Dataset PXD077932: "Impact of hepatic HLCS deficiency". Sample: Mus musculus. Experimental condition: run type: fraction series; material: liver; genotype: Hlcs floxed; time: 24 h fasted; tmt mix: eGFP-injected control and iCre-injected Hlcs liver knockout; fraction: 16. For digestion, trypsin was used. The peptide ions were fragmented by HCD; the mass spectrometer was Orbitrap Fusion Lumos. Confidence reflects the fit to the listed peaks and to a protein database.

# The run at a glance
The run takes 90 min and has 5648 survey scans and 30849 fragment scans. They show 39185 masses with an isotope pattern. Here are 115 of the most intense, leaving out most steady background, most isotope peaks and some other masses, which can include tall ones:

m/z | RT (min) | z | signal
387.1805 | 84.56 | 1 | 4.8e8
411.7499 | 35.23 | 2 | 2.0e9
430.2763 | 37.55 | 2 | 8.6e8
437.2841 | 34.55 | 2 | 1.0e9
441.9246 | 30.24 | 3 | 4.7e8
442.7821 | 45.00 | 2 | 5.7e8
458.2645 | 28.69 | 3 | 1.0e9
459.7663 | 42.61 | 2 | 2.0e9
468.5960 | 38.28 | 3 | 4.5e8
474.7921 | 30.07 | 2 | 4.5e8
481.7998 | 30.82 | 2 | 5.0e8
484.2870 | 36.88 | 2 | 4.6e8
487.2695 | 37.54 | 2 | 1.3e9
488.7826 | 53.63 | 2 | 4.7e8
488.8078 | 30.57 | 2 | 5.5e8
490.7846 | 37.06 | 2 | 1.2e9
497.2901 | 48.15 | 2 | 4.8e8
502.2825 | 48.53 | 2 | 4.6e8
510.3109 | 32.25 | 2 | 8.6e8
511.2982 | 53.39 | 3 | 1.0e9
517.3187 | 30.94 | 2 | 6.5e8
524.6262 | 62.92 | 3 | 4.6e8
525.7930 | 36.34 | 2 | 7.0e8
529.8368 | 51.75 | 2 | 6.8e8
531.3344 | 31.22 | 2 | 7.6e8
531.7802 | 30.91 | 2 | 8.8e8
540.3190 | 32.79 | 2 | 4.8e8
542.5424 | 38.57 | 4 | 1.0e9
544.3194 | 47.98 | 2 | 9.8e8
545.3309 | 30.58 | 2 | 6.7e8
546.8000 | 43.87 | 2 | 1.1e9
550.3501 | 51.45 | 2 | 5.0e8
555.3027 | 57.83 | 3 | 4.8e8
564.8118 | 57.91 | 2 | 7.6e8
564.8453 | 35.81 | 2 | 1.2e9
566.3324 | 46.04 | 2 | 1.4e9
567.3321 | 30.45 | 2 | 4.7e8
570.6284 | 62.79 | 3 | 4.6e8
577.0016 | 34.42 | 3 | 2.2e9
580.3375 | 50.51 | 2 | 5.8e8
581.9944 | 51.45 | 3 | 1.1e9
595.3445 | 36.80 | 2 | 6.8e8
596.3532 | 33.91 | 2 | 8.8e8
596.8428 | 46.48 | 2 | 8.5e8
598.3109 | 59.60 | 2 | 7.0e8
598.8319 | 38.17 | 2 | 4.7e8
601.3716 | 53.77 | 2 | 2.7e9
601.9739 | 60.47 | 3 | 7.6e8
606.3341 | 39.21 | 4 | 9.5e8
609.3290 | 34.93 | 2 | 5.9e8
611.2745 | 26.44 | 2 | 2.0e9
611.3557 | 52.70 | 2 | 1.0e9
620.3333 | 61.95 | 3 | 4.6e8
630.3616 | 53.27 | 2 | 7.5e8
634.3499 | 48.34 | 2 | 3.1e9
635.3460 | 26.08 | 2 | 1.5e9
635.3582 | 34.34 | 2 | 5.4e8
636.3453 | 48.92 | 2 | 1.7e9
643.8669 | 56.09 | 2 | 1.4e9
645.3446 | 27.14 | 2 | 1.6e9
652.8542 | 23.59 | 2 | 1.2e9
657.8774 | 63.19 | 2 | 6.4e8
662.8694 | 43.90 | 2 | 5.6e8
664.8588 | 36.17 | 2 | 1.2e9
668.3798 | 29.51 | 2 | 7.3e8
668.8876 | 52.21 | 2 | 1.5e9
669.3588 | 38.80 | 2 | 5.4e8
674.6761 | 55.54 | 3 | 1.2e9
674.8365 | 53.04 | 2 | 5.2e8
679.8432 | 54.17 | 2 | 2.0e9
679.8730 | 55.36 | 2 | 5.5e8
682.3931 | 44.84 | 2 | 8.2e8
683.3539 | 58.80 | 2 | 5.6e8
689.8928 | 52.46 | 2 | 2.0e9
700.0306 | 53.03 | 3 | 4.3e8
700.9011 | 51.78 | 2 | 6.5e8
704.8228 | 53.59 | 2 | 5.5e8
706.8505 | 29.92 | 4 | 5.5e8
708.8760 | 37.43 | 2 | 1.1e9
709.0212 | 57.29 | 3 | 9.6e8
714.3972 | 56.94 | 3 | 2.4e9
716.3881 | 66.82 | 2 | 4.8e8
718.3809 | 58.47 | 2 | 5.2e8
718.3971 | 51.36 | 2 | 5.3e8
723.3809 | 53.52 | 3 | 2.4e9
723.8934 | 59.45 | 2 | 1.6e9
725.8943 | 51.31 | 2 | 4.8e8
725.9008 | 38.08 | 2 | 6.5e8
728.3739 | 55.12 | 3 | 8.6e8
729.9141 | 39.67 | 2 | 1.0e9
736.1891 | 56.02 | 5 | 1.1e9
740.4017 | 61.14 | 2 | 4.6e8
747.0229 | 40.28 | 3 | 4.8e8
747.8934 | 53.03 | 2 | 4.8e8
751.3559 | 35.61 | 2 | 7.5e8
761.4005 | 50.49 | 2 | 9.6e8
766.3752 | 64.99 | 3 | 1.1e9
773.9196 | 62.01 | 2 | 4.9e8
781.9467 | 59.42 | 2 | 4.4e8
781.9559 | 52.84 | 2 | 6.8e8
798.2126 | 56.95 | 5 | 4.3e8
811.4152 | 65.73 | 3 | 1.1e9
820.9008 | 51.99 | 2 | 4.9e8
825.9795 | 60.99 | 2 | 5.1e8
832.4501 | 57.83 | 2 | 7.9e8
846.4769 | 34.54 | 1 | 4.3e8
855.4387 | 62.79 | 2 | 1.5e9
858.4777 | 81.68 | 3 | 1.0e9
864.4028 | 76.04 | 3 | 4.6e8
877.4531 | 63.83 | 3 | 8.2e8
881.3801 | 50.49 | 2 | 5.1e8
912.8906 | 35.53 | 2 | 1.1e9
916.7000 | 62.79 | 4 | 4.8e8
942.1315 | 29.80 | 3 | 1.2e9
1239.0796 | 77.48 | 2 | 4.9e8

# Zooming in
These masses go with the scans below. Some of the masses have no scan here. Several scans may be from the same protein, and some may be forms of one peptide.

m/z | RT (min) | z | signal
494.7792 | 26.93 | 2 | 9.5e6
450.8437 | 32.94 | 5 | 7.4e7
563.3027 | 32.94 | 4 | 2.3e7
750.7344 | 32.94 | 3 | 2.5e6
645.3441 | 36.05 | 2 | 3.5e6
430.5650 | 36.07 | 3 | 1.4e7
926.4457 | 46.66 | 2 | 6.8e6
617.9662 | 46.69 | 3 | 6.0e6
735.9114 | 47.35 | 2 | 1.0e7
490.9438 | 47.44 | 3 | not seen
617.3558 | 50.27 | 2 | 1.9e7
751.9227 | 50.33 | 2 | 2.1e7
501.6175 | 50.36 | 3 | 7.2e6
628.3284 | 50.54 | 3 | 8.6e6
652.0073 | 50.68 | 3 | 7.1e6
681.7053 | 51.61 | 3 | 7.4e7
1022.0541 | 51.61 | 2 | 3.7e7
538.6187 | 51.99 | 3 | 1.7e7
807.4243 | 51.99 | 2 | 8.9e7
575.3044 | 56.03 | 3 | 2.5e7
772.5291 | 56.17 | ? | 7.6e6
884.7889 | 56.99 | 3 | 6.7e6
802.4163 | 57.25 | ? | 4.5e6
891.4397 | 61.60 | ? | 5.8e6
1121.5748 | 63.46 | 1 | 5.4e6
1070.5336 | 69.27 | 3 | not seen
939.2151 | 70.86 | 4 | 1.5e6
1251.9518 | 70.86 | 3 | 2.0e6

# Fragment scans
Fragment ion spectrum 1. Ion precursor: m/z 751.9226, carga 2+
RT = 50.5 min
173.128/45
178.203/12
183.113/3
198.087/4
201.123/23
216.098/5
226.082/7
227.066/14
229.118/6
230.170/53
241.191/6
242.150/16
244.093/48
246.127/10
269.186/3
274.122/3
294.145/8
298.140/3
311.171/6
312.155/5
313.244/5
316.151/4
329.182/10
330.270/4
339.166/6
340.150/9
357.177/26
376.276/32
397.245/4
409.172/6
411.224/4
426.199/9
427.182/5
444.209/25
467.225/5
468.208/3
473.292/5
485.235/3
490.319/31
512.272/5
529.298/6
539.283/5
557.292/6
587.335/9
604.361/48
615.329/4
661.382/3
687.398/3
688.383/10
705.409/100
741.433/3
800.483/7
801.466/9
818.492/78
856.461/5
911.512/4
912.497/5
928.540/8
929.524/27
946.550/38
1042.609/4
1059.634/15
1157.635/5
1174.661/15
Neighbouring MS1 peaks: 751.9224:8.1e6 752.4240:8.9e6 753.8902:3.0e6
Candidates:
  SLQDLQLTNNK[TMT6plex]: high, 99%
Matched peaks: 173.128 a2+, 183.113 b2-H2O+, 198.087 int. TN-H2O, 201.123 b2+, 216.098 int. TN, 229.118 int. DL, 230.170 tag ion, 242.150 int. LQ, 244.093 int. QD, 311.171 b3-H2O+, 312.155 b3-NH3+, 329.182 b3+, 357.177 int. LQD, 376.276 y1+, 426.199 b4-H2O+, 427.182 b4-NH3+, 444.209 b4+, 473.292 y2-NH3+, 485.235 int. QDLQ, 490.319 y2+, 529.298 a5+, 539.283 b5-H2O+, 557.292 b5+, 587.335 y3-NH3+, 604.361 y3+, 687.398 y4-H2O+, 688.383 y4-NH3+, 705.409 y4+, 800.483 y5-H2O+, 801.466 y5-NH3+, 818.492 y5+, 928.540 y6-H2O+, 929.524 y6-NH3+, 946.550 y6+, 1042.609 y7-NH3+, 1059.634 y7+, 1157.635 y8-NH3+, 1174.661 y8+

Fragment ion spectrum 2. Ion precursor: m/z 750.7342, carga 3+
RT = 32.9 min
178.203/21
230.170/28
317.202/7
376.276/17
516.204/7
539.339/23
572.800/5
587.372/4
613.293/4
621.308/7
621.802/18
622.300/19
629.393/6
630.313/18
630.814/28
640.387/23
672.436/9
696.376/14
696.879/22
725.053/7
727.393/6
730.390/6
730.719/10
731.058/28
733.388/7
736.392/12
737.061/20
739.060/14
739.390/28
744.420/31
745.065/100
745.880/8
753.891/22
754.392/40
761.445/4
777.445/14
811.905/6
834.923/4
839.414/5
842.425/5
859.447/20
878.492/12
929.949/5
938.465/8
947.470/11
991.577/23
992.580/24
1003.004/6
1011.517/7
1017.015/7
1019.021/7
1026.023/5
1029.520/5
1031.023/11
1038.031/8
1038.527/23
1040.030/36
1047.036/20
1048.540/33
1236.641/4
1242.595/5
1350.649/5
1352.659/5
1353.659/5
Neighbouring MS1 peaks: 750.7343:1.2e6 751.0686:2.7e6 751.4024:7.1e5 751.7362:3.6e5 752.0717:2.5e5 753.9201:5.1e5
Candidates:
  [TMT6plex]-SVGRDDREDITHTYK[TMT6plex]: high, 99%
Matched peaks: 230.170 tag ion, 317.202 b1+, 376.276 y1+, 516.204 int. DDRE, 539.339 y2+, 572.800 b8++, 621.308 b9-H2O++, 621.802 b9-NH3++, 622.300 b9-NH3++ 13C, 629.393 b4+, 630.313 b9++, 640.387 y3+, 696.376 y9++, 696.879 y9++ 13C, 727.393 b5-NH3+, 744.420 b5+, 745.065 precursor-NH3+++, 753.891 y10++, 777.445 y4+, 842.425 b6-NH3+, 859.447 b6+, 878.492 y5+, 991.577 y6+, 992.580 y6+ 13C, 1242.595 b9-NH3+

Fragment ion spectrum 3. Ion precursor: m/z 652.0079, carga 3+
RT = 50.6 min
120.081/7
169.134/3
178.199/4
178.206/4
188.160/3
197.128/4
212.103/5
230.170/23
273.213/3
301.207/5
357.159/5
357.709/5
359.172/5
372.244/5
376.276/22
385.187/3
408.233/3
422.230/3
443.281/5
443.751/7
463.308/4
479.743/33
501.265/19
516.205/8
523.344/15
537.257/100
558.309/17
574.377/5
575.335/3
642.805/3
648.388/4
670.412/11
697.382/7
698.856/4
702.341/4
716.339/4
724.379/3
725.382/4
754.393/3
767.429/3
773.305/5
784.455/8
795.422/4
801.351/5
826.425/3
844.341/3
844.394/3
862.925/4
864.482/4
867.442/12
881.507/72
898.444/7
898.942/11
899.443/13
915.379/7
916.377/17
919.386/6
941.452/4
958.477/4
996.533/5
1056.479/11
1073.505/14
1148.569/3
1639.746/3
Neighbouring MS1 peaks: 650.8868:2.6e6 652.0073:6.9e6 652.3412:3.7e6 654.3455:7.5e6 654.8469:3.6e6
Candidates:
  [TMT6plex]-AAADREDDPNFFK[TMT6plex]: high, 99%
Matched peaks: 120.081 immonium F, 212.103 int. PN, 230.170 tag ion, 273.213 a1+, 301.207 b1+, 357.709 b5++, 359.172 int. PNF, 372.244 b2+, 376.276 y1+, 422.230 b6++, 443.281 b3+, 479.743 b7++, 516.205 int. DRED, 523.344 y2+, 537.257 b8++, 558.309 b4+, 642.805 b10++, 670.412 y3+, 697.382 b5-NH3+, 698.856 y9++, 716.339 b11++, 767.429 y4-NH3+, 784.455 y4+, 826.425 b6-NH3+, 864.482 y5-NH3+, 881.507 y5+, 941.452 b7-NH3+, 958.477 b7+, 996.533 y6+, 1056.479 b8-NH3+, 1073.505 b8+

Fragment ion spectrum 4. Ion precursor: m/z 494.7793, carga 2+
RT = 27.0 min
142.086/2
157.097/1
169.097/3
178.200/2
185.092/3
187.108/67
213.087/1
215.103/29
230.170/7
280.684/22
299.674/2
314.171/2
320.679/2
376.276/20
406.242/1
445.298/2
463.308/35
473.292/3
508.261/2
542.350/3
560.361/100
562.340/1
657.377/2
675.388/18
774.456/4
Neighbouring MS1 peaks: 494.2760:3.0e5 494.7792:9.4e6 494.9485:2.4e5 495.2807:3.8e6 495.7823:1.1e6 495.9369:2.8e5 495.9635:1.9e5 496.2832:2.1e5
Candidates:
  DVVDPSK[TMT6plex]: high, 99%
Matched peaks: 157.097 int. PS-CO, 185.092 int. PS, 187.108 a2+, 213.087 int. DP, 215.103 b2+, 230.170 tag ion, 314.171 b3+, 376.276 y1+, 445.298 y2-H2O+, 463.308 y2+, 542.350 y3-H2O+, 560.361 y3+, 657.377 y4-H2O+, 675.388 y4+, 774.456 y5+

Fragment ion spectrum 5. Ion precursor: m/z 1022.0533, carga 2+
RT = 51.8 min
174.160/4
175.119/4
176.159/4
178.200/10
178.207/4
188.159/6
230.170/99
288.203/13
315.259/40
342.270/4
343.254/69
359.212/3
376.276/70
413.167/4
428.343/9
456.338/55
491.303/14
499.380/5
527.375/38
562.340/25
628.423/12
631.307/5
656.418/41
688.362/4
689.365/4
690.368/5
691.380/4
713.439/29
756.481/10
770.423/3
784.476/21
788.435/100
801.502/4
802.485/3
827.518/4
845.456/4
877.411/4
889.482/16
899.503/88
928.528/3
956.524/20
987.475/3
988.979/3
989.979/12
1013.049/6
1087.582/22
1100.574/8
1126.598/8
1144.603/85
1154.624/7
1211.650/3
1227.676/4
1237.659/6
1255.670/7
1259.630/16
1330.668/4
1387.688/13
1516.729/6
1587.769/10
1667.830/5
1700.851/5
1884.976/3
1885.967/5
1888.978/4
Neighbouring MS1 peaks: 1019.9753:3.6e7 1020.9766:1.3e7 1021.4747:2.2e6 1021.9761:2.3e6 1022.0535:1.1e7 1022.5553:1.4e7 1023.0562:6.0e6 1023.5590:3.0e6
Candidates:
  [TMT6plex]-IIAEGAN[Deamidated]GPTTPEADK[TMT6plex]: high, 99%
Matched peaks: 230.170 tag ion, 315.259 a1+, 343.254 b1+, 376.276 y1+, 413.167 int. PEAD, 428.343 a2+, 456.338 b2+, 491.303 y2+, 499.380 a3+, 527.375 b3+, 562.340 y3+, 628.423 a4+, 656.418 b4+, 691.380 y4+, 713.439 b5+, 756.481 a6+, 770.423 y5-H2O+, 784.476 b6+, 788.435 y5+, 889.482 y6+, 899.503 b7+, 928.528 a8+, 956.524 b8+, 1013.049 precursor-H2O++, 1087.582 y8+, 1126.598 y9-H2O+, 1144.603 y9+, 1154.624 b10+, 1227.676 a11+, 1237.659 b11-H2O+, 1255.670 b11+, 1259.630 y10+, 1330.668 y11+, 1387.688 y12+, 1516.729 y13+, 1587.769 y14+, 1667.830 b15+, 1700.851 y15+

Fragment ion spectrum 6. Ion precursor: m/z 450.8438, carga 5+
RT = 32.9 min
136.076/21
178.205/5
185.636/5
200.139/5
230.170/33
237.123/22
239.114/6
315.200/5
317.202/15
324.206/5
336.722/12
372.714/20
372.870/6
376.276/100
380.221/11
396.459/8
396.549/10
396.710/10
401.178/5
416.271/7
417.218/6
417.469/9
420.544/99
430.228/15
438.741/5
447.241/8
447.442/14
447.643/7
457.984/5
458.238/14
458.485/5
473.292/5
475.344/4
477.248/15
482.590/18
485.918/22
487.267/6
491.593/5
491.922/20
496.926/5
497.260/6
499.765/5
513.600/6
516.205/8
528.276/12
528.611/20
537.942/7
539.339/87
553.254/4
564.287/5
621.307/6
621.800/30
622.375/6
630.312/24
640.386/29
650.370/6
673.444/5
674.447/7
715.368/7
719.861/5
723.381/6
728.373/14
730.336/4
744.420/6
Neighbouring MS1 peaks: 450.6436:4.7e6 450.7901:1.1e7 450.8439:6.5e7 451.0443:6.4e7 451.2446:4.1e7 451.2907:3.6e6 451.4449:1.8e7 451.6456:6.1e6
Same neutral mass as scan 2, in a different charge state and at about the same time. Recurring here: that scan's b1+, b5+, b9++, y1+, y2+ and y3+.
Candidates:
  [TMT6plex]-SVGRDDREDITHTYK[TMT6plex]: high, 99%
Matched peaks: 136.076 immonium Y, 230.170 tag ion, 239.114 int. TH, 315.200 b4++, 317.202 b1+, 372.714 b5++, 376.276 y1+, 380.221 y4-H2O++, 401.178 int. DRE, 416.271 b2+, 420.544 b9+++, 430.228 b6++, 447.241 precursor-H2O^5, 447.442 precursor-NH3^5, 447.643 precursor-NH3^5 13C, 458.238 b10+++, 473.292 b3+, 491.922 b11+++, 499.765 b7-NH3++, 516.205 int. DDRE, 539.339 y2+, 564.287 b8-NH3++, 621.307 b9-H2O++, 621.800 b9-NH3++, 622.375 y3-H2O+, 630.312 b9++, 640.386 y3+, 728.373 b11-H2O++, 744.420 b5+

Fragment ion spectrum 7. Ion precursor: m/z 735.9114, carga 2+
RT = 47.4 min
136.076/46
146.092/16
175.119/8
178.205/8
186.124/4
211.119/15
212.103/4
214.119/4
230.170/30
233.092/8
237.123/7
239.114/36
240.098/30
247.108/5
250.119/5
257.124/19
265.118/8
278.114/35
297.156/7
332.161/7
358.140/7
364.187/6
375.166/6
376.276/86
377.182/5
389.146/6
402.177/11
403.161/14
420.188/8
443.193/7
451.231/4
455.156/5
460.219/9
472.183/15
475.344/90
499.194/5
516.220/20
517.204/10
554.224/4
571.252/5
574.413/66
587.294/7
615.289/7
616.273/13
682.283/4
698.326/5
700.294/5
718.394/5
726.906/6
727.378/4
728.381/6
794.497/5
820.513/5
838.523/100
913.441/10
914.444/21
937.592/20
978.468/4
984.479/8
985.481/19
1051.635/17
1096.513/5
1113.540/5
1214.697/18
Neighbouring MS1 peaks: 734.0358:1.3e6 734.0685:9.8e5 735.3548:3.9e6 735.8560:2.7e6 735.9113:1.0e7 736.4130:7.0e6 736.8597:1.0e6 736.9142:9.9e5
Candidates:
  QQYNVTYVVK[TMT6plex]: high, 99%
Matched peaks: 136.076 immonium Y, 186.124 int. NV-CO, 214.119 int. NV, 230.170 tag ion, 237.123 int. TY-CO, 239.114 b2-H2O+, 240.098 b2-NH3+, 247.108 int. TY-H2O, 250.119 int. YN-CO, 257.124 b2+, 265.118 int. TY, 278.114 int. YN, 364.187 int. VTY, 376.276 y1+, 377.182 int. YNV, 402.177 b3-H2O+, 403.161 b3-NH3+, 420.188 b3+, 475.344 y2+, 516.220 b4-H2O+, 517.204 b4-NH3+, 574.413 y3+, 615.289 b5-H2O+, 616.273 b5-NH3+, 726.906 precursor-H2O++, 820.513 y5-H2O+, 838.523 y5+, 937.592 y6+, 978.468 b8-H2O+, 1051.635 y7+, 1214.697 y8+

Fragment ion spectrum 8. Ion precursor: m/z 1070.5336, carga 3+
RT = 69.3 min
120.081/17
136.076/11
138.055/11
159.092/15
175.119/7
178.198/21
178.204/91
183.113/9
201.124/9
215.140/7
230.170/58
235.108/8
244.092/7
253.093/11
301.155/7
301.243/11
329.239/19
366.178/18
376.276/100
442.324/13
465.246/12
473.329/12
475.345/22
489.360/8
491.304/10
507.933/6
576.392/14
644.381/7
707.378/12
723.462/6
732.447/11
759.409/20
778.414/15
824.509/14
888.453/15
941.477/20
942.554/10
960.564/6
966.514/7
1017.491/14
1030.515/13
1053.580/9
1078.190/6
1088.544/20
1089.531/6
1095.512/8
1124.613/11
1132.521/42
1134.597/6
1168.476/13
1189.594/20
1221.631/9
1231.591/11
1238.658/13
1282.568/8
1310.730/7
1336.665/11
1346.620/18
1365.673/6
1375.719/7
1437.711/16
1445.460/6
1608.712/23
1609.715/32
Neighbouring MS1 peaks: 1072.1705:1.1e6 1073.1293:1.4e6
Candidates:
  [TMT6plex]-VLSDDEEDVDFDIIHNANDTFTVK[TMT6plex]: high, 99%
Matched peaks: 120.081 immonium F, 183.113 int. LS-H2O, 201.124 int. LS, 230.170 tag ion, 301.243 a1+, 329.239 b1+, 376.276 y1+, 442.324 b2+, 475.345 y2+, 576.392 y3+, 644.381 b4+, 723.462 y4+, 759.409 b5+, 824.509 y5+, 888.453 b6+, 1017.491 b7+, 1053.580 y7+, 1088.544 y17-NH3++, 1124.613 y8+, 1132.521 b8+, 1221.631 y9-NH3+, 1231.591 b9+, 1238.658 y9+, 1346.620 b10+, 1375.719 y10+, 1608.712 b12+, 1609.715 b12+ 13C

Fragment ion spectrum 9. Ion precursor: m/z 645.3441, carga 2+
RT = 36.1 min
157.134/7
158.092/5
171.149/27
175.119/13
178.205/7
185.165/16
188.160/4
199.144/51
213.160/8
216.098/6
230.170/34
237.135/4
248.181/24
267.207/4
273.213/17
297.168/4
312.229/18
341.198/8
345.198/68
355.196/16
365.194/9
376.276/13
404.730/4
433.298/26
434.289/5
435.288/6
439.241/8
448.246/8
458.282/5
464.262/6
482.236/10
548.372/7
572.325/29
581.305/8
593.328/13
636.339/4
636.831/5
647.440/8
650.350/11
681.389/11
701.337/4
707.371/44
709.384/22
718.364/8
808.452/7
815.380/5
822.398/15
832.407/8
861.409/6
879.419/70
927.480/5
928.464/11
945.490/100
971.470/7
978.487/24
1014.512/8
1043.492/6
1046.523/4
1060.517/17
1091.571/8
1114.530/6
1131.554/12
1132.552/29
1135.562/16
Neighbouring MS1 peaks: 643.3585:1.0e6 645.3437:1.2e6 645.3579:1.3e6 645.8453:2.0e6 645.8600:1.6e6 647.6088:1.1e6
Candidates:
  [TMT6plex]-N[Deamidated]LNHVSYGR: high, 99%
Matched peaks: 158.092 y1-NH3+, 175.119 y1+, 230.170 tag ion, 345.198 b1+, 355.196 b4++, 365.194 int. LNH, 404.730 b5++, 439.241 b6-H2O++, 448.246 b6++, 458.282 b2+, 464.262 int. LNHV, 482.236 y4+, 572.325 b3+, 581.305 y5+, 636.339 precursor-H2O++, 636.831 precursor-NH3++, 681.389 a4+, 701.337 y6-NH3+, 709.384 b4+, 718.364 y6+, 808.452 b5+, 815.380 y7-NH3+, 832.407 y7+, 927.480 y8-H2O+, 928.464 y8-NH3+, 945.490 y8+

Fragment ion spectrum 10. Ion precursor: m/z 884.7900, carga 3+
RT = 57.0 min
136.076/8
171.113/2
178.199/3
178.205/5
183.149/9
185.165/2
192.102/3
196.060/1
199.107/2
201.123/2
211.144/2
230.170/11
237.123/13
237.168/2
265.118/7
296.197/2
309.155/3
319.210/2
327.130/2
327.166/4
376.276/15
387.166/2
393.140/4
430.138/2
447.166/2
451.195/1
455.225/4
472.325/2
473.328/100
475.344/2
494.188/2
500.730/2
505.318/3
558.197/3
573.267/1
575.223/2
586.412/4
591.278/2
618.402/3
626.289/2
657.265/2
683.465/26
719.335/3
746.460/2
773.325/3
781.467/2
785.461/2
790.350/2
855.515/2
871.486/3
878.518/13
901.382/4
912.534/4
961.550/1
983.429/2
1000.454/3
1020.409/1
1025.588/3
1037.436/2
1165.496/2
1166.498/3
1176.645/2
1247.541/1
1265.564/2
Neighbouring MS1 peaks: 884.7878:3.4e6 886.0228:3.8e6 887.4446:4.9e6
Candidates:
  YTPTQQGNM[Oxidation]QVLVTYGGDPIPK[TMT6plex]: high, 99%
Matched peaks: 136.076 immonium Y, 171.113 int. TP-CO, 183.149 int. PI-CO, 199.107 int. TP, 201.123 int. VT, 211.144 int. PI, 230.170 tag ion, 237.123 a2+, 237.168 y2++, 265.118 b2+, 309.155 int. PTQ-H2O, 327.130 int. GGDP, 327.166 int. PTQ, 376.276 y1+, 393.140 int. YGGD, 447.166 int. QGNM[Oxidation], 455.225 int. PTQQ, 473.328 y2+, 573.267 b5-H2O+, 586.412 y3+, 591.278 b5+, 626.289 int. PTQQGN, 683.465 y4+, 719.335 b6+, 781.467 y5-NH3+, 855.515 y6+, 912.534 y7+, 1020.409 b9-NH3+, 1037.436 b9+, 1165.496 b10+, 1176.645 y9+, 1247.541 b11-NH3+

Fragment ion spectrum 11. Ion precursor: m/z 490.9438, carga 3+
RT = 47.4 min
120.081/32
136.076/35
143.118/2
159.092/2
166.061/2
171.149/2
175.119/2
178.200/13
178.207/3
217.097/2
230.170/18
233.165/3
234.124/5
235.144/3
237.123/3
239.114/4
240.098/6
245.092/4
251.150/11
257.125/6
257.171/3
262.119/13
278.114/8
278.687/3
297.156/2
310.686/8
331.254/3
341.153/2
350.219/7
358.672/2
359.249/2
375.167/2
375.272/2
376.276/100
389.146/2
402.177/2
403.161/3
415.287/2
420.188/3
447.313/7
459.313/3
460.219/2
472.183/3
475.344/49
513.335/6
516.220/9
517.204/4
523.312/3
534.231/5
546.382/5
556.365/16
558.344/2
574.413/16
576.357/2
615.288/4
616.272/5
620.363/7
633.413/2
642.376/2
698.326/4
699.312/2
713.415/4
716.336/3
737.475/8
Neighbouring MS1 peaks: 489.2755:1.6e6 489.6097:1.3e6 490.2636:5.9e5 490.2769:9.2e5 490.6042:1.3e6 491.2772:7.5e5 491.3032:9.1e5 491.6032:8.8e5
The same neutral mass as scan 7, at another charge and at about the same time. Shared peaks include scan 7's b2+, b3+, y1+, y2+ and y3+.
Candidates:
  QQYNVTYVVK[TMT6plex]: high, 99%
Matched peaks: 136.076 immonium Y, 230.170 tag ion, 239.114 b2-H2O+, 240.098 b2-NH3+, 257.125 b2+, 278.114 int. YN, 359.249 y1-NH3+, 376.276 y1+, 402.177 b3-H2O+, 403.161 b3-NH3+, 420.188 b3+, 475.344 y2+, 516.220 b4-H2O+, 517.204 b4-NH3+, 534.231 b4+, 574.413 y3+, 615.288 b5-H2O+, 616.272 b5-NH3+, 716.336 b6-H2O+, 737.475 y4+

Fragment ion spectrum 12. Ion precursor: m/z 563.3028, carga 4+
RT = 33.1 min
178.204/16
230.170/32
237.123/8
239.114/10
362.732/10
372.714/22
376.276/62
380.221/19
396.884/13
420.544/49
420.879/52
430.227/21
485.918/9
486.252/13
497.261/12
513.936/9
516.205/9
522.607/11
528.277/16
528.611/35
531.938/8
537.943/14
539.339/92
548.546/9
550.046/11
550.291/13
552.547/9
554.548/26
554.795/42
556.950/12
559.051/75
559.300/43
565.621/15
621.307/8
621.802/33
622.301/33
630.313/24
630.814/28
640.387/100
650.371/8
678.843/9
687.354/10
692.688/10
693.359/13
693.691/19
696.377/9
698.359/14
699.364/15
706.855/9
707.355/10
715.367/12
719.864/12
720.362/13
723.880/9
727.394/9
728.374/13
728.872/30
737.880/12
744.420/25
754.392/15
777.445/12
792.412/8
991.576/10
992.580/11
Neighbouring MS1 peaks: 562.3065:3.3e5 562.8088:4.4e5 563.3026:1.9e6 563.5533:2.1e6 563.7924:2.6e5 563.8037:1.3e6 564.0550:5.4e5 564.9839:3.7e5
Same neutral mass as scan 6, in a different charge state and at about the same time. The peaks in common include that scan's b5+, b5++, b6++, b9++, b9+++, y1+, y2+ and y3+.
Candidates:
  [TMT6plex]-SVGRDDREDITHTYK[TMT6plex]: high, 99%
Matched peaks: 230.170 tag ion, 239.114 int. TH, 372.714 b5++, 376.276 y1+, 380.221 y4-H2O++, 420.544 b9+++, 420.879 b9+++ 13C, 430.227 b6++, 516.205 int. DDRE, 539.339 y2+, 559.051 precursor-NH3++++, 559.300 precursor-NH3++++ 13C, 621.307 b9-H2O++, 621.802 b9-NH3++, 622.301 b9-NH3++ 13C, 630.313 b9++, 630.814 b9++ 13C, 640.387 y3+, 696.377 y9++, 727.394 b5-NH3+, 728.374 b11-H2O++, 728.872 b11-NH3++, 744.420 b5+, 777.445 y4+, 991.576 y6+, 992.580 y6+ 13C

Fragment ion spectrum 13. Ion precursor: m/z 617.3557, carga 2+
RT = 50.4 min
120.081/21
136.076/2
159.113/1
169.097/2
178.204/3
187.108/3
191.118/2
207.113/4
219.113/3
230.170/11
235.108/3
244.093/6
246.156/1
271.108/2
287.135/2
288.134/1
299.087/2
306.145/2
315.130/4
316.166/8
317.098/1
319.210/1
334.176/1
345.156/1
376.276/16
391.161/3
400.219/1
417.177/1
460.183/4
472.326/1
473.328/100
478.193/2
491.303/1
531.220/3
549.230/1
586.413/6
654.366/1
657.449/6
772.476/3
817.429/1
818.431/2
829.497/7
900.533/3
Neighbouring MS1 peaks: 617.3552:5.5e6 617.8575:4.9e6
Candidates:
  VSFAGDAIPK[TMT6plex]: high, 99%
Matched peaks: 120.081 immonium F, 159.113 a2+, 169.097 b2-H2O+, 187.108 b2+, 191.118 int. FA-CO, 207.113 int. SF-CO, 219.113 int. FA, 230.170 tag ion, 235.108 int. SF, 244.093 int. AGD, 288.134 int. SFA-H2O, 306.145 int. SFA, 315.130 int. AGDA, 316.166 b3-H2O+, 334.176 b3+, 376.276 y1+, 391.161 int. FAGD, 473.328 y2+, 586.413 y3+, 657.449 y4+, 772.476 y5+, 829.497 y6+, 900.533 y7+

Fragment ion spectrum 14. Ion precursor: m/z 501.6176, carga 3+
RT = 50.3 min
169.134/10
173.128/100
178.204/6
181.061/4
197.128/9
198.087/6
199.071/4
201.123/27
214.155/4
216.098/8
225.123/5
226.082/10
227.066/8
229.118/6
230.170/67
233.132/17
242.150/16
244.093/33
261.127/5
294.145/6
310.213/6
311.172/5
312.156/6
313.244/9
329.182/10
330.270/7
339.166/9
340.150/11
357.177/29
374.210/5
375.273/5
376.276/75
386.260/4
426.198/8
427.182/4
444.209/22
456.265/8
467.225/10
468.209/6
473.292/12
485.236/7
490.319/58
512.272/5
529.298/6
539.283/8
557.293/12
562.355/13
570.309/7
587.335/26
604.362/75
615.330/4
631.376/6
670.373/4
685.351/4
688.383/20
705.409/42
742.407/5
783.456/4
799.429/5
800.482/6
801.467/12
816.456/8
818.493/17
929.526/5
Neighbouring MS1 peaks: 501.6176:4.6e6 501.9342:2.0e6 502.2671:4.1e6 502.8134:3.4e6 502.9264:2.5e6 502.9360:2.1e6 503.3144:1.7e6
Same neutral mass as scan 1, in a different charge state and at about the same time. Shared peaks include scan 1's b3+, b4+, b5+, y1+, y2+, y3+, y4+ and y5+.
Candidates:
  SLQDLQLTNNK[TMT6plex]: high, 99%
Matched peaks: 173.128 a2+, 198.087 int. TN-H2O, 201.123 b2+, 214.155 int. LQ-CO, 216.098 int. TN, 229.118 int. DL, 230.170 tag ion, 242.150 int. LQ, 244.093 int. QD, 311.172 b3-H2O+, 312.156 b3-NH3+, 329.182 b3+, 357.177 int. LQD, 376.276 y1+, 426.198 b4-H2O+, 427.182 b4-NH3+, 444.209 b4+, 473.292 y2-NH3+, 485.236 int. QDLQ, 490.319 y2+, 529.298 a5+, 539.283 b5-H2O+, 557.293 b5+, 587.335 y3-NH3+, 604.362 y3+, 685.351 b6+, 688.383 y4-NH3+, 705.409 y4+, 800.482 y5-H2O+, 801.467 y5-NH3+, 818.493 y5+, 929.526 y6-NH3+

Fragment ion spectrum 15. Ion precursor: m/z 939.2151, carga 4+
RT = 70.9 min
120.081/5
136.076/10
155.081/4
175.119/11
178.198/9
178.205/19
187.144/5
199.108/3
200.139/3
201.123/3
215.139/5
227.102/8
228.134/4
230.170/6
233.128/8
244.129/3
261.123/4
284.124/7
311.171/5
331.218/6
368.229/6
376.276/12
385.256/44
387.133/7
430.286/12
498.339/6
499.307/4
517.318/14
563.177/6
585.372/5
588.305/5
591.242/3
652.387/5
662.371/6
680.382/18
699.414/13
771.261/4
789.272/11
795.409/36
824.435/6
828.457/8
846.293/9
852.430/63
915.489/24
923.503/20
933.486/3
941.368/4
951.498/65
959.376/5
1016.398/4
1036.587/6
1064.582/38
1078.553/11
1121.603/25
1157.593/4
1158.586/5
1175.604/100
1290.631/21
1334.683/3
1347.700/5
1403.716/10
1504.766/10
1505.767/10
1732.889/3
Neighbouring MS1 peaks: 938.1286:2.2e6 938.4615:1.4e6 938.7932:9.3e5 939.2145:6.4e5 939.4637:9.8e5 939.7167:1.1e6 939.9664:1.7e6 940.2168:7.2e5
Candidates:
  [TMT6plex]-TVSYN[Deamidated]GVLGPEC[Carbamidomethyl]GTEDINLTLDPYSENSIPLR: high, 99%
Matched peaks: 136.076 immonium Y, 155.081 int. GP, 175.119 y1+, 187.144 int. LT-CO, 199.108 int. PE-CO, 200.139 int. IN-CO, 201.123 int. SI, 215.139 int. LT, 227.102 int. PE, 228.134 int. IN, 230.170 tag ion, 233.128 int. PY-CO, 261.123 int. PY, 284.124 int. GPE, 331.218 b1+, 368.229 y3-NH3+, 385.256 y3+, 387.133 int. PEC[Carbamidomethyl], 430.286 b2+, 498.339 y4+, 499.307 b3-H2O+, 517.318 b3+, 585.372 y5+, 588.305 y10++, 591.242 int. PYSEN, 652.387 a4+, 662.371 b4-H2O+, 680.382 b4+, 699.414 y6+, 795.409 b5+, 824.435 a6+, 828.457 y7+, 852.430 b6+, 915.489 y8+, 923.503 a7+, 933.486 b7-H2O+, 951.498 b7+, 1036.587 a8+, 1064.582 b8+, 1078.553 y9+, 1121.603 b9+, 1157.593 y10-H2O+, 1158.586 y10-NH3+, 1175.604 y10+, 1290.631 y11+, 1347.700 b11+, 1403.716 y12+, 1504.766 y13+, 1505.767 y13+ 13C

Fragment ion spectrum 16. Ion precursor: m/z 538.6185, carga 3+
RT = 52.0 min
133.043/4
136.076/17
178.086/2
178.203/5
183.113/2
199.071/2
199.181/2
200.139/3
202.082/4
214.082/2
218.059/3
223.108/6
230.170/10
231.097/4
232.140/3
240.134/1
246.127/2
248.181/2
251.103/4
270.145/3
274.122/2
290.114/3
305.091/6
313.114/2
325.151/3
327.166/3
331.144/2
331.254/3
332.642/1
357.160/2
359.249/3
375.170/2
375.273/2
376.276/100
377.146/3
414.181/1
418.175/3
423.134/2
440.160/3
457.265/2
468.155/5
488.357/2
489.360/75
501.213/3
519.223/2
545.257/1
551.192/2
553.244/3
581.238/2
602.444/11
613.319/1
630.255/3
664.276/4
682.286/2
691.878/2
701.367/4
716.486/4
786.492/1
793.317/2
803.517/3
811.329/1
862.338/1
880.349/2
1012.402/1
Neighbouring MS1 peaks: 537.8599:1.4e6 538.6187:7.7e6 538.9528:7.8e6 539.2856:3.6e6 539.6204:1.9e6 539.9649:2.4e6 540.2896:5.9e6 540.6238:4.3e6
Candidates:
  YSGC[Carbamidomethyl]LTESNLIK[TMT6plex]: high, 99%
Matched peaks: 133.043 immonium C(cam), 136.076 immonium Y, 202.082 int. SN, 218.059 int. GC[Carbamidomethyl], 223.108 a2+, 230.170 tag ion, 231.097 int. TE, 246.127 int. C[Carbamidomethyl]L-CO, 251.103 b2+, 274.122 int. C[Carbamidomethyl]L, 290.114 b3-H2O+, 305.091 int. SGC[Carbamidomethyl], 331.144 int. GC[Carbamidomethyl]L, 357.160 int. C[Carbamidomethyl]LT-H2O, 359.249 y1-NH3+, 375.170 int. C[Carbamidomethyl]LT, 376.276 y1+, 418.175 int. SGC[Carbamidomethyl]L, 440.160 a4+, 468.155 b4+, 489.360 y2+, 553.244 a5+, 581.238 b5+, 602.444 y3+, 664.276 b6-H2O+, 682.286 b6+, 716.486 y4+, 786.492 y5-NH3+, 793.317 b7-H2O+, 803.517 y5+, 811.329 b7+, 880.349 b8-H2O+, 1012.402 b9+

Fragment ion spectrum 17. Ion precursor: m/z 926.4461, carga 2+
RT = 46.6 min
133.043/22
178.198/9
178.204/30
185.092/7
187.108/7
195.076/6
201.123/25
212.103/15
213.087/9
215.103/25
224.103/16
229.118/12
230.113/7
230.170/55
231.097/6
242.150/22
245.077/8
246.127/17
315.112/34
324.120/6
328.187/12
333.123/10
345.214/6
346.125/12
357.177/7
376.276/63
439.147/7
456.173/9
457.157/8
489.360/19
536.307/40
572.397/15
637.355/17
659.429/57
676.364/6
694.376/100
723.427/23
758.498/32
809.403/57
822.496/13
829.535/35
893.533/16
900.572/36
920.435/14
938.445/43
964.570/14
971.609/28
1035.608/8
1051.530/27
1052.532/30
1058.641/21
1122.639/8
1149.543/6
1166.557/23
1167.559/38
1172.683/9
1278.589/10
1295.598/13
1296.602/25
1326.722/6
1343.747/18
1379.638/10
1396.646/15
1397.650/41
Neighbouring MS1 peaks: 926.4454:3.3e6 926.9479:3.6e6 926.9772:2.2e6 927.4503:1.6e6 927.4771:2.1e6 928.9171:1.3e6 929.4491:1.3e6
Candidates:
  VDIQTEDLEDGTC[Carbamidomethyl]K[TMT6plex]: high, 99%
Matched peaks: 133.043 immonium C(cam), 187.108 a2+, 215.103 b2+, 230.170 tag ion, 328.187 b3+, 346.125 int. TED, 357.177 int. DIQ, 376.276 y1+, 536.307 y2+, 637.355 y3+, 676.364 y4-H2O+, 694.376 y4+, 809.403 y5+, 920.435 y6-H2O+, 938.445 y6+, 1051.530 y7+, 1052.532 y7+ 13C, 1166.557 y8+, 1295.598 y9+, 1396.646 y10+

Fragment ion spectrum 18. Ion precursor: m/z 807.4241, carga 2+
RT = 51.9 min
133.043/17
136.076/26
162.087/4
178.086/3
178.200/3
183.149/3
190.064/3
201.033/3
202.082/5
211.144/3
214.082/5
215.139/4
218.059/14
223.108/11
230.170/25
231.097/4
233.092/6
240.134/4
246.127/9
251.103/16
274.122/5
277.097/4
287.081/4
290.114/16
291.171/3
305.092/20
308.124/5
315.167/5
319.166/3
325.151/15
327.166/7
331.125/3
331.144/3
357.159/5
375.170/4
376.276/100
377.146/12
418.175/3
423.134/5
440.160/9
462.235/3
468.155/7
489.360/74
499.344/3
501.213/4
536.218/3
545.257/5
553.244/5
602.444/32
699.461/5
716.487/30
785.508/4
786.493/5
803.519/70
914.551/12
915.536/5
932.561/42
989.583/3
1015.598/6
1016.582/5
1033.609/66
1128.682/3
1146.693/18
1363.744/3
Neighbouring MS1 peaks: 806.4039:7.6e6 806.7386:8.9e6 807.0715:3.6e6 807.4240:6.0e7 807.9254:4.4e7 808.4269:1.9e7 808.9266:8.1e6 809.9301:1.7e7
Same neutral mass as scan 16, in a different charge state and at about the same time. The peaks in common include that scan's b2+, b4+, y1+, y2+, y3+, y4+ and y5+.
Candidates:
  YSGC[Carbamidomethyl]LTESNLIK[TMT6plex]: high, 99%
Matched peaks: 133.043 immonium C(cam), 136.076 immonium Y, 190.064 int. GC[Carbamidomethyl]-CO, 202.082 int. SN, 215.139 int. LT, 218.059 int. GC[Carbamidomethyl], 223.108 a2+, 230.170 tag ion, 231.097 int. TE, 233.092 b2-H2O+, 246.127 int. C[Carbamidomethyl]L-CO, 251.103 b2+, 274.122 int. C[Carbamidomethyl]L, 287.081 int. SGC[Carbamidomethyl]-H2O, 290.114 b3-H2O+, 305.092 int. SGC[Carbamidomethyl], 308.124 b3+, 315.167 int. SNL, 331.125 int. ESN, 331.144 int. GC[Carbamidomethyl]L, 357.159 int. C[Carbamidomethyl]LT-H2O, 375.170 int. C[Carbamidomethyl]LT, 376.276 y1+, 418.175 int. SGC[Carbamidomethyl]L, 440.160 a4+, 468.155 b4+, 489.360 y2+, 602.444 y3+, 699.461 y4-NH3+, 716.487 y4+, 785.508 y5-H2O+, 786.493 y5-NH3+, 803.519 y5+, 914.551 y6-H2O+, 915.536 y6-NH3+, 932.561 y6+, 1015.598 y7-H2O+, 1016.582 y7-NH3+, 1033.609 y7+, 1128.682 y8-H2O+, 1146.693 y8+, 1363.744 y10+

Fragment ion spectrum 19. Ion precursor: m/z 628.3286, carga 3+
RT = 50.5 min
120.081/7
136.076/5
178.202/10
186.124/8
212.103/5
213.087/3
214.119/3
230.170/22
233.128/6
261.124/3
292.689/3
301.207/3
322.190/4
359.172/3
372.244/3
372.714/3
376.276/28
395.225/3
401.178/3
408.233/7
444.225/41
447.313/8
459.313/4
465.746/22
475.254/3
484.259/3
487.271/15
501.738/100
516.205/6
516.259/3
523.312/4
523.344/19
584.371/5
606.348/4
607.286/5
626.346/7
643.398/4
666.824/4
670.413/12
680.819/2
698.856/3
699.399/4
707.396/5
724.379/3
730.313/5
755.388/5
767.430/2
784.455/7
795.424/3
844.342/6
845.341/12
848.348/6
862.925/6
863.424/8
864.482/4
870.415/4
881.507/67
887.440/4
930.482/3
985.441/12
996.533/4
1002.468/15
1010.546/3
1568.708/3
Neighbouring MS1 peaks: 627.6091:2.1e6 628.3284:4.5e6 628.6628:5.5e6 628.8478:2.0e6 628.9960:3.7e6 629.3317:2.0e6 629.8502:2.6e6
Compared with scan 3, the neutral mass is about 71.04 Da lighter. The peaks in common include that scan's b2+, y1+, y2+, y3+, y4+, y5+, y6+ and y9++. Shifted by that mass, divided by the ion's charge: scan 3's b4+ to 487.271 (b3+ here), b5++ to 322.190 (b4++ here), b7+ to 887.440 (b6+ here), b7++ to 444.225 (b6++ here), b8+ to 1002.468 (b7+ here).
Candidates:
  [TMT6plex]-AADREDDPNFFK[TMT6plex]: high, 99%
Matched peaks: 120.081 immonium F, 212.103 int. PN, 213.087 int. DP, 230.170 tag ion, 301.207 b1+, 322.190 b4++, 359.172 int. PNF, 372.244 b2+, 376.276 y1+, 401.178 int. DRE, 444.225 b6++, 487.271 b3+, 501.738 b7++, 516.205 int. DRED, 523.344 y2+, 607.286 b9++, 626.346 b4-NH3+, 670.413 y3+, 680.819 b10++, 698.856 y9++, 755.388 b5-NH3+, 767.430 y4-NH3+, 784.455 y4+, 864.482 y5-NH3+, 870.415 b6-NH3+, 881.507 y5+, 887.440 b6+, 985.441 b7-NH3+, 996.533 y6+, 1002.468 b7+

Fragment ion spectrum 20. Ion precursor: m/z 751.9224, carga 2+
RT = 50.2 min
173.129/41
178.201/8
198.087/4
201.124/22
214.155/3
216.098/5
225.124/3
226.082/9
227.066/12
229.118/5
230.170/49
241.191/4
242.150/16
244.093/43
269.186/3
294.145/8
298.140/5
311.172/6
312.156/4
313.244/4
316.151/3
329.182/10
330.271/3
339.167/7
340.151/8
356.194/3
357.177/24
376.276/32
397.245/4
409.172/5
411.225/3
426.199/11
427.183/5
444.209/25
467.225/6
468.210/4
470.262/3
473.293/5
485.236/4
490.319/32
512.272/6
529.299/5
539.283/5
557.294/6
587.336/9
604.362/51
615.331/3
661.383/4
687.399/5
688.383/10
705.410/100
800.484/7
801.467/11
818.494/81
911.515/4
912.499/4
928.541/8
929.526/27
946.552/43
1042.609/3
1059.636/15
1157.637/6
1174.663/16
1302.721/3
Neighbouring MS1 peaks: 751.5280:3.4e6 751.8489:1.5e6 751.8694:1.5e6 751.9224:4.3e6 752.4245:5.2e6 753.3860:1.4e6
The same precursor as scan 1 and at about the same time. The peaks in common include that scan's y1+, y2+, y3+, y4+, y5+, y6+, y7+ and y8+.
Candidates:
  SLQDLQLTNNK[TMT6plex]: high, 99%
Matched peaks: 173.129 a2+, 198.087 int. TN-H2O, 201.124 b2+, 214.155 int. LQ-CO, 216.098 int. TN, 229.118 int. DL, 230.170 tag ion, 242.150 int. LQ, 244.093 int. QD, 311.172 b3-H2O+, 312.156 b3-NH3+, 329.182 b3+, 357.177 int. LQD, 376.276 y1+, 426.199 b4-H2O+, 427.183 b4-NH3+, 444.209 b4+, 470.262 int. LQDL, 473.293 y2-NH3+, 485.236 int. QDLQ, 490.319 y2+, 529.299 a5+, 539.283 b5-H2O+, 557.294 b5+, 587.336 y3-NH3+, 604.362 y3+, 687.399 y4-H2O+, 688.383 y4-NH3+, 705.410 y4+, 800.484 y5-H2O+, 801.467 y5-NH3+, 818.494 y5+, 928.541 y6-H2O+, 929.526 y6-NH3+, 946.552 y6+, 1042.609 y7-NH3+, 1059.636 y7+, 1157.637 y8-NH3+, 1174.663 y8+, 1302.721 y9+

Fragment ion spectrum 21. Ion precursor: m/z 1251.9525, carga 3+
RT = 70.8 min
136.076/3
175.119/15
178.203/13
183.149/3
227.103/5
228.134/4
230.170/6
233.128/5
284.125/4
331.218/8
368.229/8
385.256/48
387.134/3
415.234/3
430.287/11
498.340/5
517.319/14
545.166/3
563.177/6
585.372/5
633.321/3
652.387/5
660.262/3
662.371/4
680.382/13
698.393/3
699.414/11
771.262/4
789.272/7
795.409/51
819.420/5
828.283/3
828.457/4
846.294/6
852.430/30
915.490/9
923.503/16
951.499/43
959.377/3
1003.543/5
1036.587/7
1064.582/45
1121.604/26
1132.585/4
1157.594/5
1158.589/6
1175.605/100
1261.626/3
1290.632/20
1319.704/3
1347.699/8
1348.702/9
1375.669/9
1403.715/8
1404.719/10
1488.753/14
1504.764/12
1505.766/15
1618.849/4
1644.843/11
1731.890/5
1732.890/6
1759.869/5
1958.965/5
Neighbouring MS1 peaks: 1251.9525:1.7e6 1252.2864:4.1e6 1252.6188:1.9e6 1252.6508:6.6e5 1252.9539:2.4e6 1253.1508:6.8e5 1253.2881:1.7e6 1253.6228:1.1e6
Same neutral mass as scan 15, in a different charge state and at about the same time. Shared peaks include that scan's y5+, y6+, y7+, y8+, y10+, y11+, y12+ and y13+.
Candidates:
  [TMT6plex]-TVSYN[Deamidated]GVLGPEC[Carbamidomethyl]GTEDINLTLDPYSENSIPLR: high, 99%
Matched peaks: 136.076 immonium Y, 175.119 y1+, 227.103 int. PE, 228.134 int. IN, 230.170 tag ion, 284.125 int. GPE, 331.218 b1+, 368.229 y3-NH3+, 385.256 y3+, 387.134 int. PEC[Carbamidomethyl], 430.287 b2+, 498.340 y4+, 517.319 b3+, 585.372 y5+, 652.387 a4+, 662.371 b4-H2O+, 680.382 b4+, 699.414 y6+, 795.409 b5+, 828.457 y7+, 852.430 b6+, 915.490 y8+, 923.503 a7+, 951.499 b7+, 1036.587 a8+, 1064.582 b8+, 1121.604 b9+, 1157.594 y10-H2O+, 1158.589 y10-NH3+, 1175.605 y10+, 1290.632 y11+, 1319.704 a11+, 1347.699 b11+, 1348.702 b11+ 13C, 1403.715 y12+, 1404.719 y12+ 13C, 1504.764 y13+, 1505.766 y13+ 13C, 1731.890 y15+, 1732.890 y15+ 13C

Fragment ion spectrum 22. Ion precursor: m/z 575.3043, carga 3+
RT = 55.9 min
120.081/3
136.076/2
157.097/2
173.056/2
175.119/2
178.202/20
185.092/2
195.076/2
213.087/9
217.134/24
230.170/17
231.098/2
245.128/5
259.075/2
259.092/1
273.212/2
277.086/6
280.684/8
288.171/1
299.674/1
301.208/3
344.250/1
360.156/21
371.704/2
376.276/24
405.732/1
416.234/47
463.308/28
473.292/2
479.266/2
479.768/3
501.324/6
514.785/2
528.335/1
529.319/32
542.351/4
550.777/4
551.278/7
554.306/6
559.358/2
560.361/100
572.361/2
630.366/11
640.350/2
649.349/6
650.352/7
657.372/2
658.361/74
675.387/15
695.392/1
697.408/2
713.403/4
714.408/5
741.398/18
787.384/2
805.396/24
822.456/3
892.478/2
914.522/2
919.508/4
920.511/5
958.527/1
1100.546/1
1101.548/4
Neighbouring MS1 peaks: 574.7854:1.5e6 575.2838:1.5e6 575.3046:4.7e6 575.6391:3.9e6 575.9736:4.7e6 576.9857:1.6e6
Candidates:
  [TMT6plex]-ADIEM[Oxidation]PFDPSK[TMT6plex]: high, 99%
Matched peaks: 120.081 immonium F, 157.097 int. PS-CO, 185.092 int. PS, 213.087 int. DP, 217.134 int. PF-CO, 230.170 tag ion, 245.128 int. PF, 259.075 int. EM[Oxidation]-H2O, 273.212 a1+, 277.086 int. EM[Oxidation], 280.684 y3++, 301.208 b1+, 360.156 int. PFD, 376.276 y1+, 416.234 b2+, 463.308 y2+, 501.324 a3+, 529.319 b3+, 542.351 y3-H2O+, 560.361 y3+, 630.366 a4+, 640.350 b4-H2O+, 657.372 y4-H2O+, 658.361 b4+, 675.387 y4+, 741.398 b5-CH4SO+, 787.384 b5-H2O+, 805.396 b5+, 822.456 y5+, 919.508 y6+, 1100.546 b8-CH4SO+

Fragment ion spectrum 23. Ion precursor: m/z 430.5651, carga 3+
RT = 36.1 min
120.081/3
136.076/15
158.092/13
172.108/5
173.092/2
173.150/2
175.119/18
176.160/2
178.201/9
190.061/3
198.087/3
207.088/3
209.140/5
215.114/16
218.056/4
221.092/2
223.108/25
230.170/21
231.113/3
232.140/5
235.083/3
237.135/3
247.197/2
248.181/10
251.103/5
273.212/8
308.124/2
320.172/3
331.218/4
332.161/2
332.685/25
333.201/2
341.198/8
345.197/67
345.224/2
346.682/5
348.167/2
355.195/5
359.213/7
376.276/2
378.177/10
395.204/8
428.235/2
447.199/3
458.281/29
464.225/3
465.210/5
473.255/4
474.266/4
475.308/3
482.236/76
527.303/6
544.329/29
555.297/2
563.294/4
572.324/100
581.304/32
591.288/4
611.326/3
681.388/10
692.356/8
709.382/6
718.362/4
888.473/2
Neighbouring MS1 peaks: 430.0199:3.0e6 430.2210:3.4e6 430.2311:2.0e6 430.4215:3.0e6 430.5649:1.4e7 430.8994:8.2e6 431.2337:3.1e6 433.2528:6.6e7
The same neutral mass as scan 9, at another charge and at about the same time. The peaks in common include scan 9's b2+, b3+, b4+, b4++, y1+, y4+, y5+ and y6+.
Candidates:
  [TMT6plex]-N[Deamidated]LNHVSYGR: high, 99%
Matched peaks: 136.076 immonium Y, 158.092 y1-NH3+, 175.119 y1+, 209.140 int. HV-CO, 215.114 y2-NH3+, 221.092 int. YG, 223.108 int. SY-CO, 230.170 tag ion, 232.140 y2+, 237.135 int. HV, 251.103 int. SY, 308.124 int. SYG, 345.197 b1+, 346.682 b4-NH3++, 355.195 b4++, 378.177 y3-NH3+, 395.204 y3+, 458.281 b2+, 464.225 y4-H2O+, 465.210 y4-NH3+, 482.236 y4+, 544.329 a3+, 555.297 b3-NH3+, 563.294 y5-H2O+, 572.324 b3+, 581.304 y5+, 681.388 a4+, 692.356 b4-NH3+, 709.382 b4+, 718.362 y6+

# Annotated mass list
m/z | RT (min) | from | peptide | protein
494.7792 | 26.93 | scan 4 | DVVDPSK[TMT6plex] | Flnb
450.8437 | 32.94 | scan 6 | [TMT6plex]-SVGRDDREDITHTYK[TMT6plex] | Tgm2
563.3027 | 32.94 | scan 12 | [TMT6plex]-SVGRDDREDITHTYK[TMT6plex] | Tgm2
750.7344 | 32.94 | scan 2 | [TMT6plex]-SVGRDDREDITHTYK[TMT6plex] | Tgm2
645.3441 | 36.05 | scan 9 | [TMT6plex]-N[Deamidated]LNHVSYGR | Glud1
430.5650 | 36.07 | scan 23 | [TMT6plex]-N[Deamidated]LNHVSYGR | Glud1
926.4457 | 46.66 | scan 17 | VDIQTEDLEDGTC[Carbamidomethyl]K[TMT6plex] | Flnb
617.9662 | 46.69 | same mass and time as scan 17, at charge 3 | VDIQTEDLEDGTC[Carbamidomethyl]K[TMT6plex] | Flnb
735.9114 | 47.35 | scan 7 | QQYNVTYVVK[TMT6plex] | Flnb
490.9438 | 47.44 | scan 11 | QQYNVTYVVK[TMT6plex] | Flnb
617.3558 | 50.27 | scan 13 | VSFAGDAIPK[TMT6plex] | Flnb
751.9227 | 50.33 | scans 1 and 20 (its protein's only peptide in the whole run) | SLQDLQLTNNK[TMT6plex] | Lum (rests on one peptide)
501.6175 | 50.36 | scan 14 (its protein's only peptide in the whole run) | SLQDLQLTNNK[TMT6plex] | Lum (rests on one peptide)
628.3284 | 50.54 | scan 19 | [TMT6plex]-AADREDDPNFFK[TMT6plex] | Glud1
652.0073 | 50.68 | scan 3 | [TMT6plex]-AAADREDDPNFFK[TMT6plex] | Glud1
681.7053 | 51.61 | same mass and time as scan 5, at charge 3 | [TMT6plex]-IIAEGAN[Deamidated]GPTTPEADK[TMT6plex] | Glud1
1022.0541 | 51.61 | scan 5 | [TMT6plex]-IIAEGAN[Deamidated]GPTTPEADK[TMT6plex] | Glud1
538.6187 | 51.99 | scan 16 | YSGC[Carbamidomethyl]LTESNLIK[TMT6plex] | Tgm2
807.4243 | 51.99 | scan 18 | YSGC[Carbamidomethyl]LTESNLIK[TMT6plex] | Tgm2
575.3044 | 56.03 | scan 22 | [TMT6plex]-ADIEM[Oxidation]PFDPSK[TMT6plex] | Flnb
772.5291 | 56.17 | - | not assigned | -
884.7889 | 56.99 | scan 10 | YTPTQQGNM[Oxidation]QVLVTYGGDPIPK[TMT6plex] | Flnb
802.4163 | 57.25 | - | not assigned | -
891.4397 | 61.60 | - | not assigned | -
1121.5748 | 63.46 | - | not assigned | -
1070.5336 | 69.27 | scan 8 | [TMT6plex]-VLSDDEEDVDFDIIHNANDTFTVK[TMT6plex] | Flnb
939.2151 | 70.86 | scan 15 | [TMT6plex]-TVSYN[Deamidated]GVLGPEC[Carbamidomethyl]GTEDINLTLDPYSENSIPLR | Tgm2
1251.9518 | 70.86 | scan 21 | [TMT6plex]-TVSYN[Deamidated]GVLGPEC[Carbamidomethyl]GTEDINLTLDPYSENSIPLR | Tgm2

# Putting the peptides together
- Scans 2, 6, 12, 15, 16, 18 and 21: 3 peptides of Protein-glutamine gamma-glutamyltransferase 2 (Tgm2, P21981). These scans cover residues 430-444, 513-544 and 550-561 of its 686 residues.
- Scans 3, 5, 9, 19 and 23: 4 peptides of Glutamate dehydrogenase 1, mitochondrial (Glud1, P26443). These scans cover residues 56-68, 400-415 and 445-453 of its 558 residues.
- Scans 4, 7, 8, 10, 11, 13, 17 and 22: 7 peptides of Filamin-B (Flnb, Q80X90). These scans cover residues 430-439, 787-810, 910-931, 1125-1135, 1417-1423, 2045-2058 and 2567-2576 of its 2602 residues.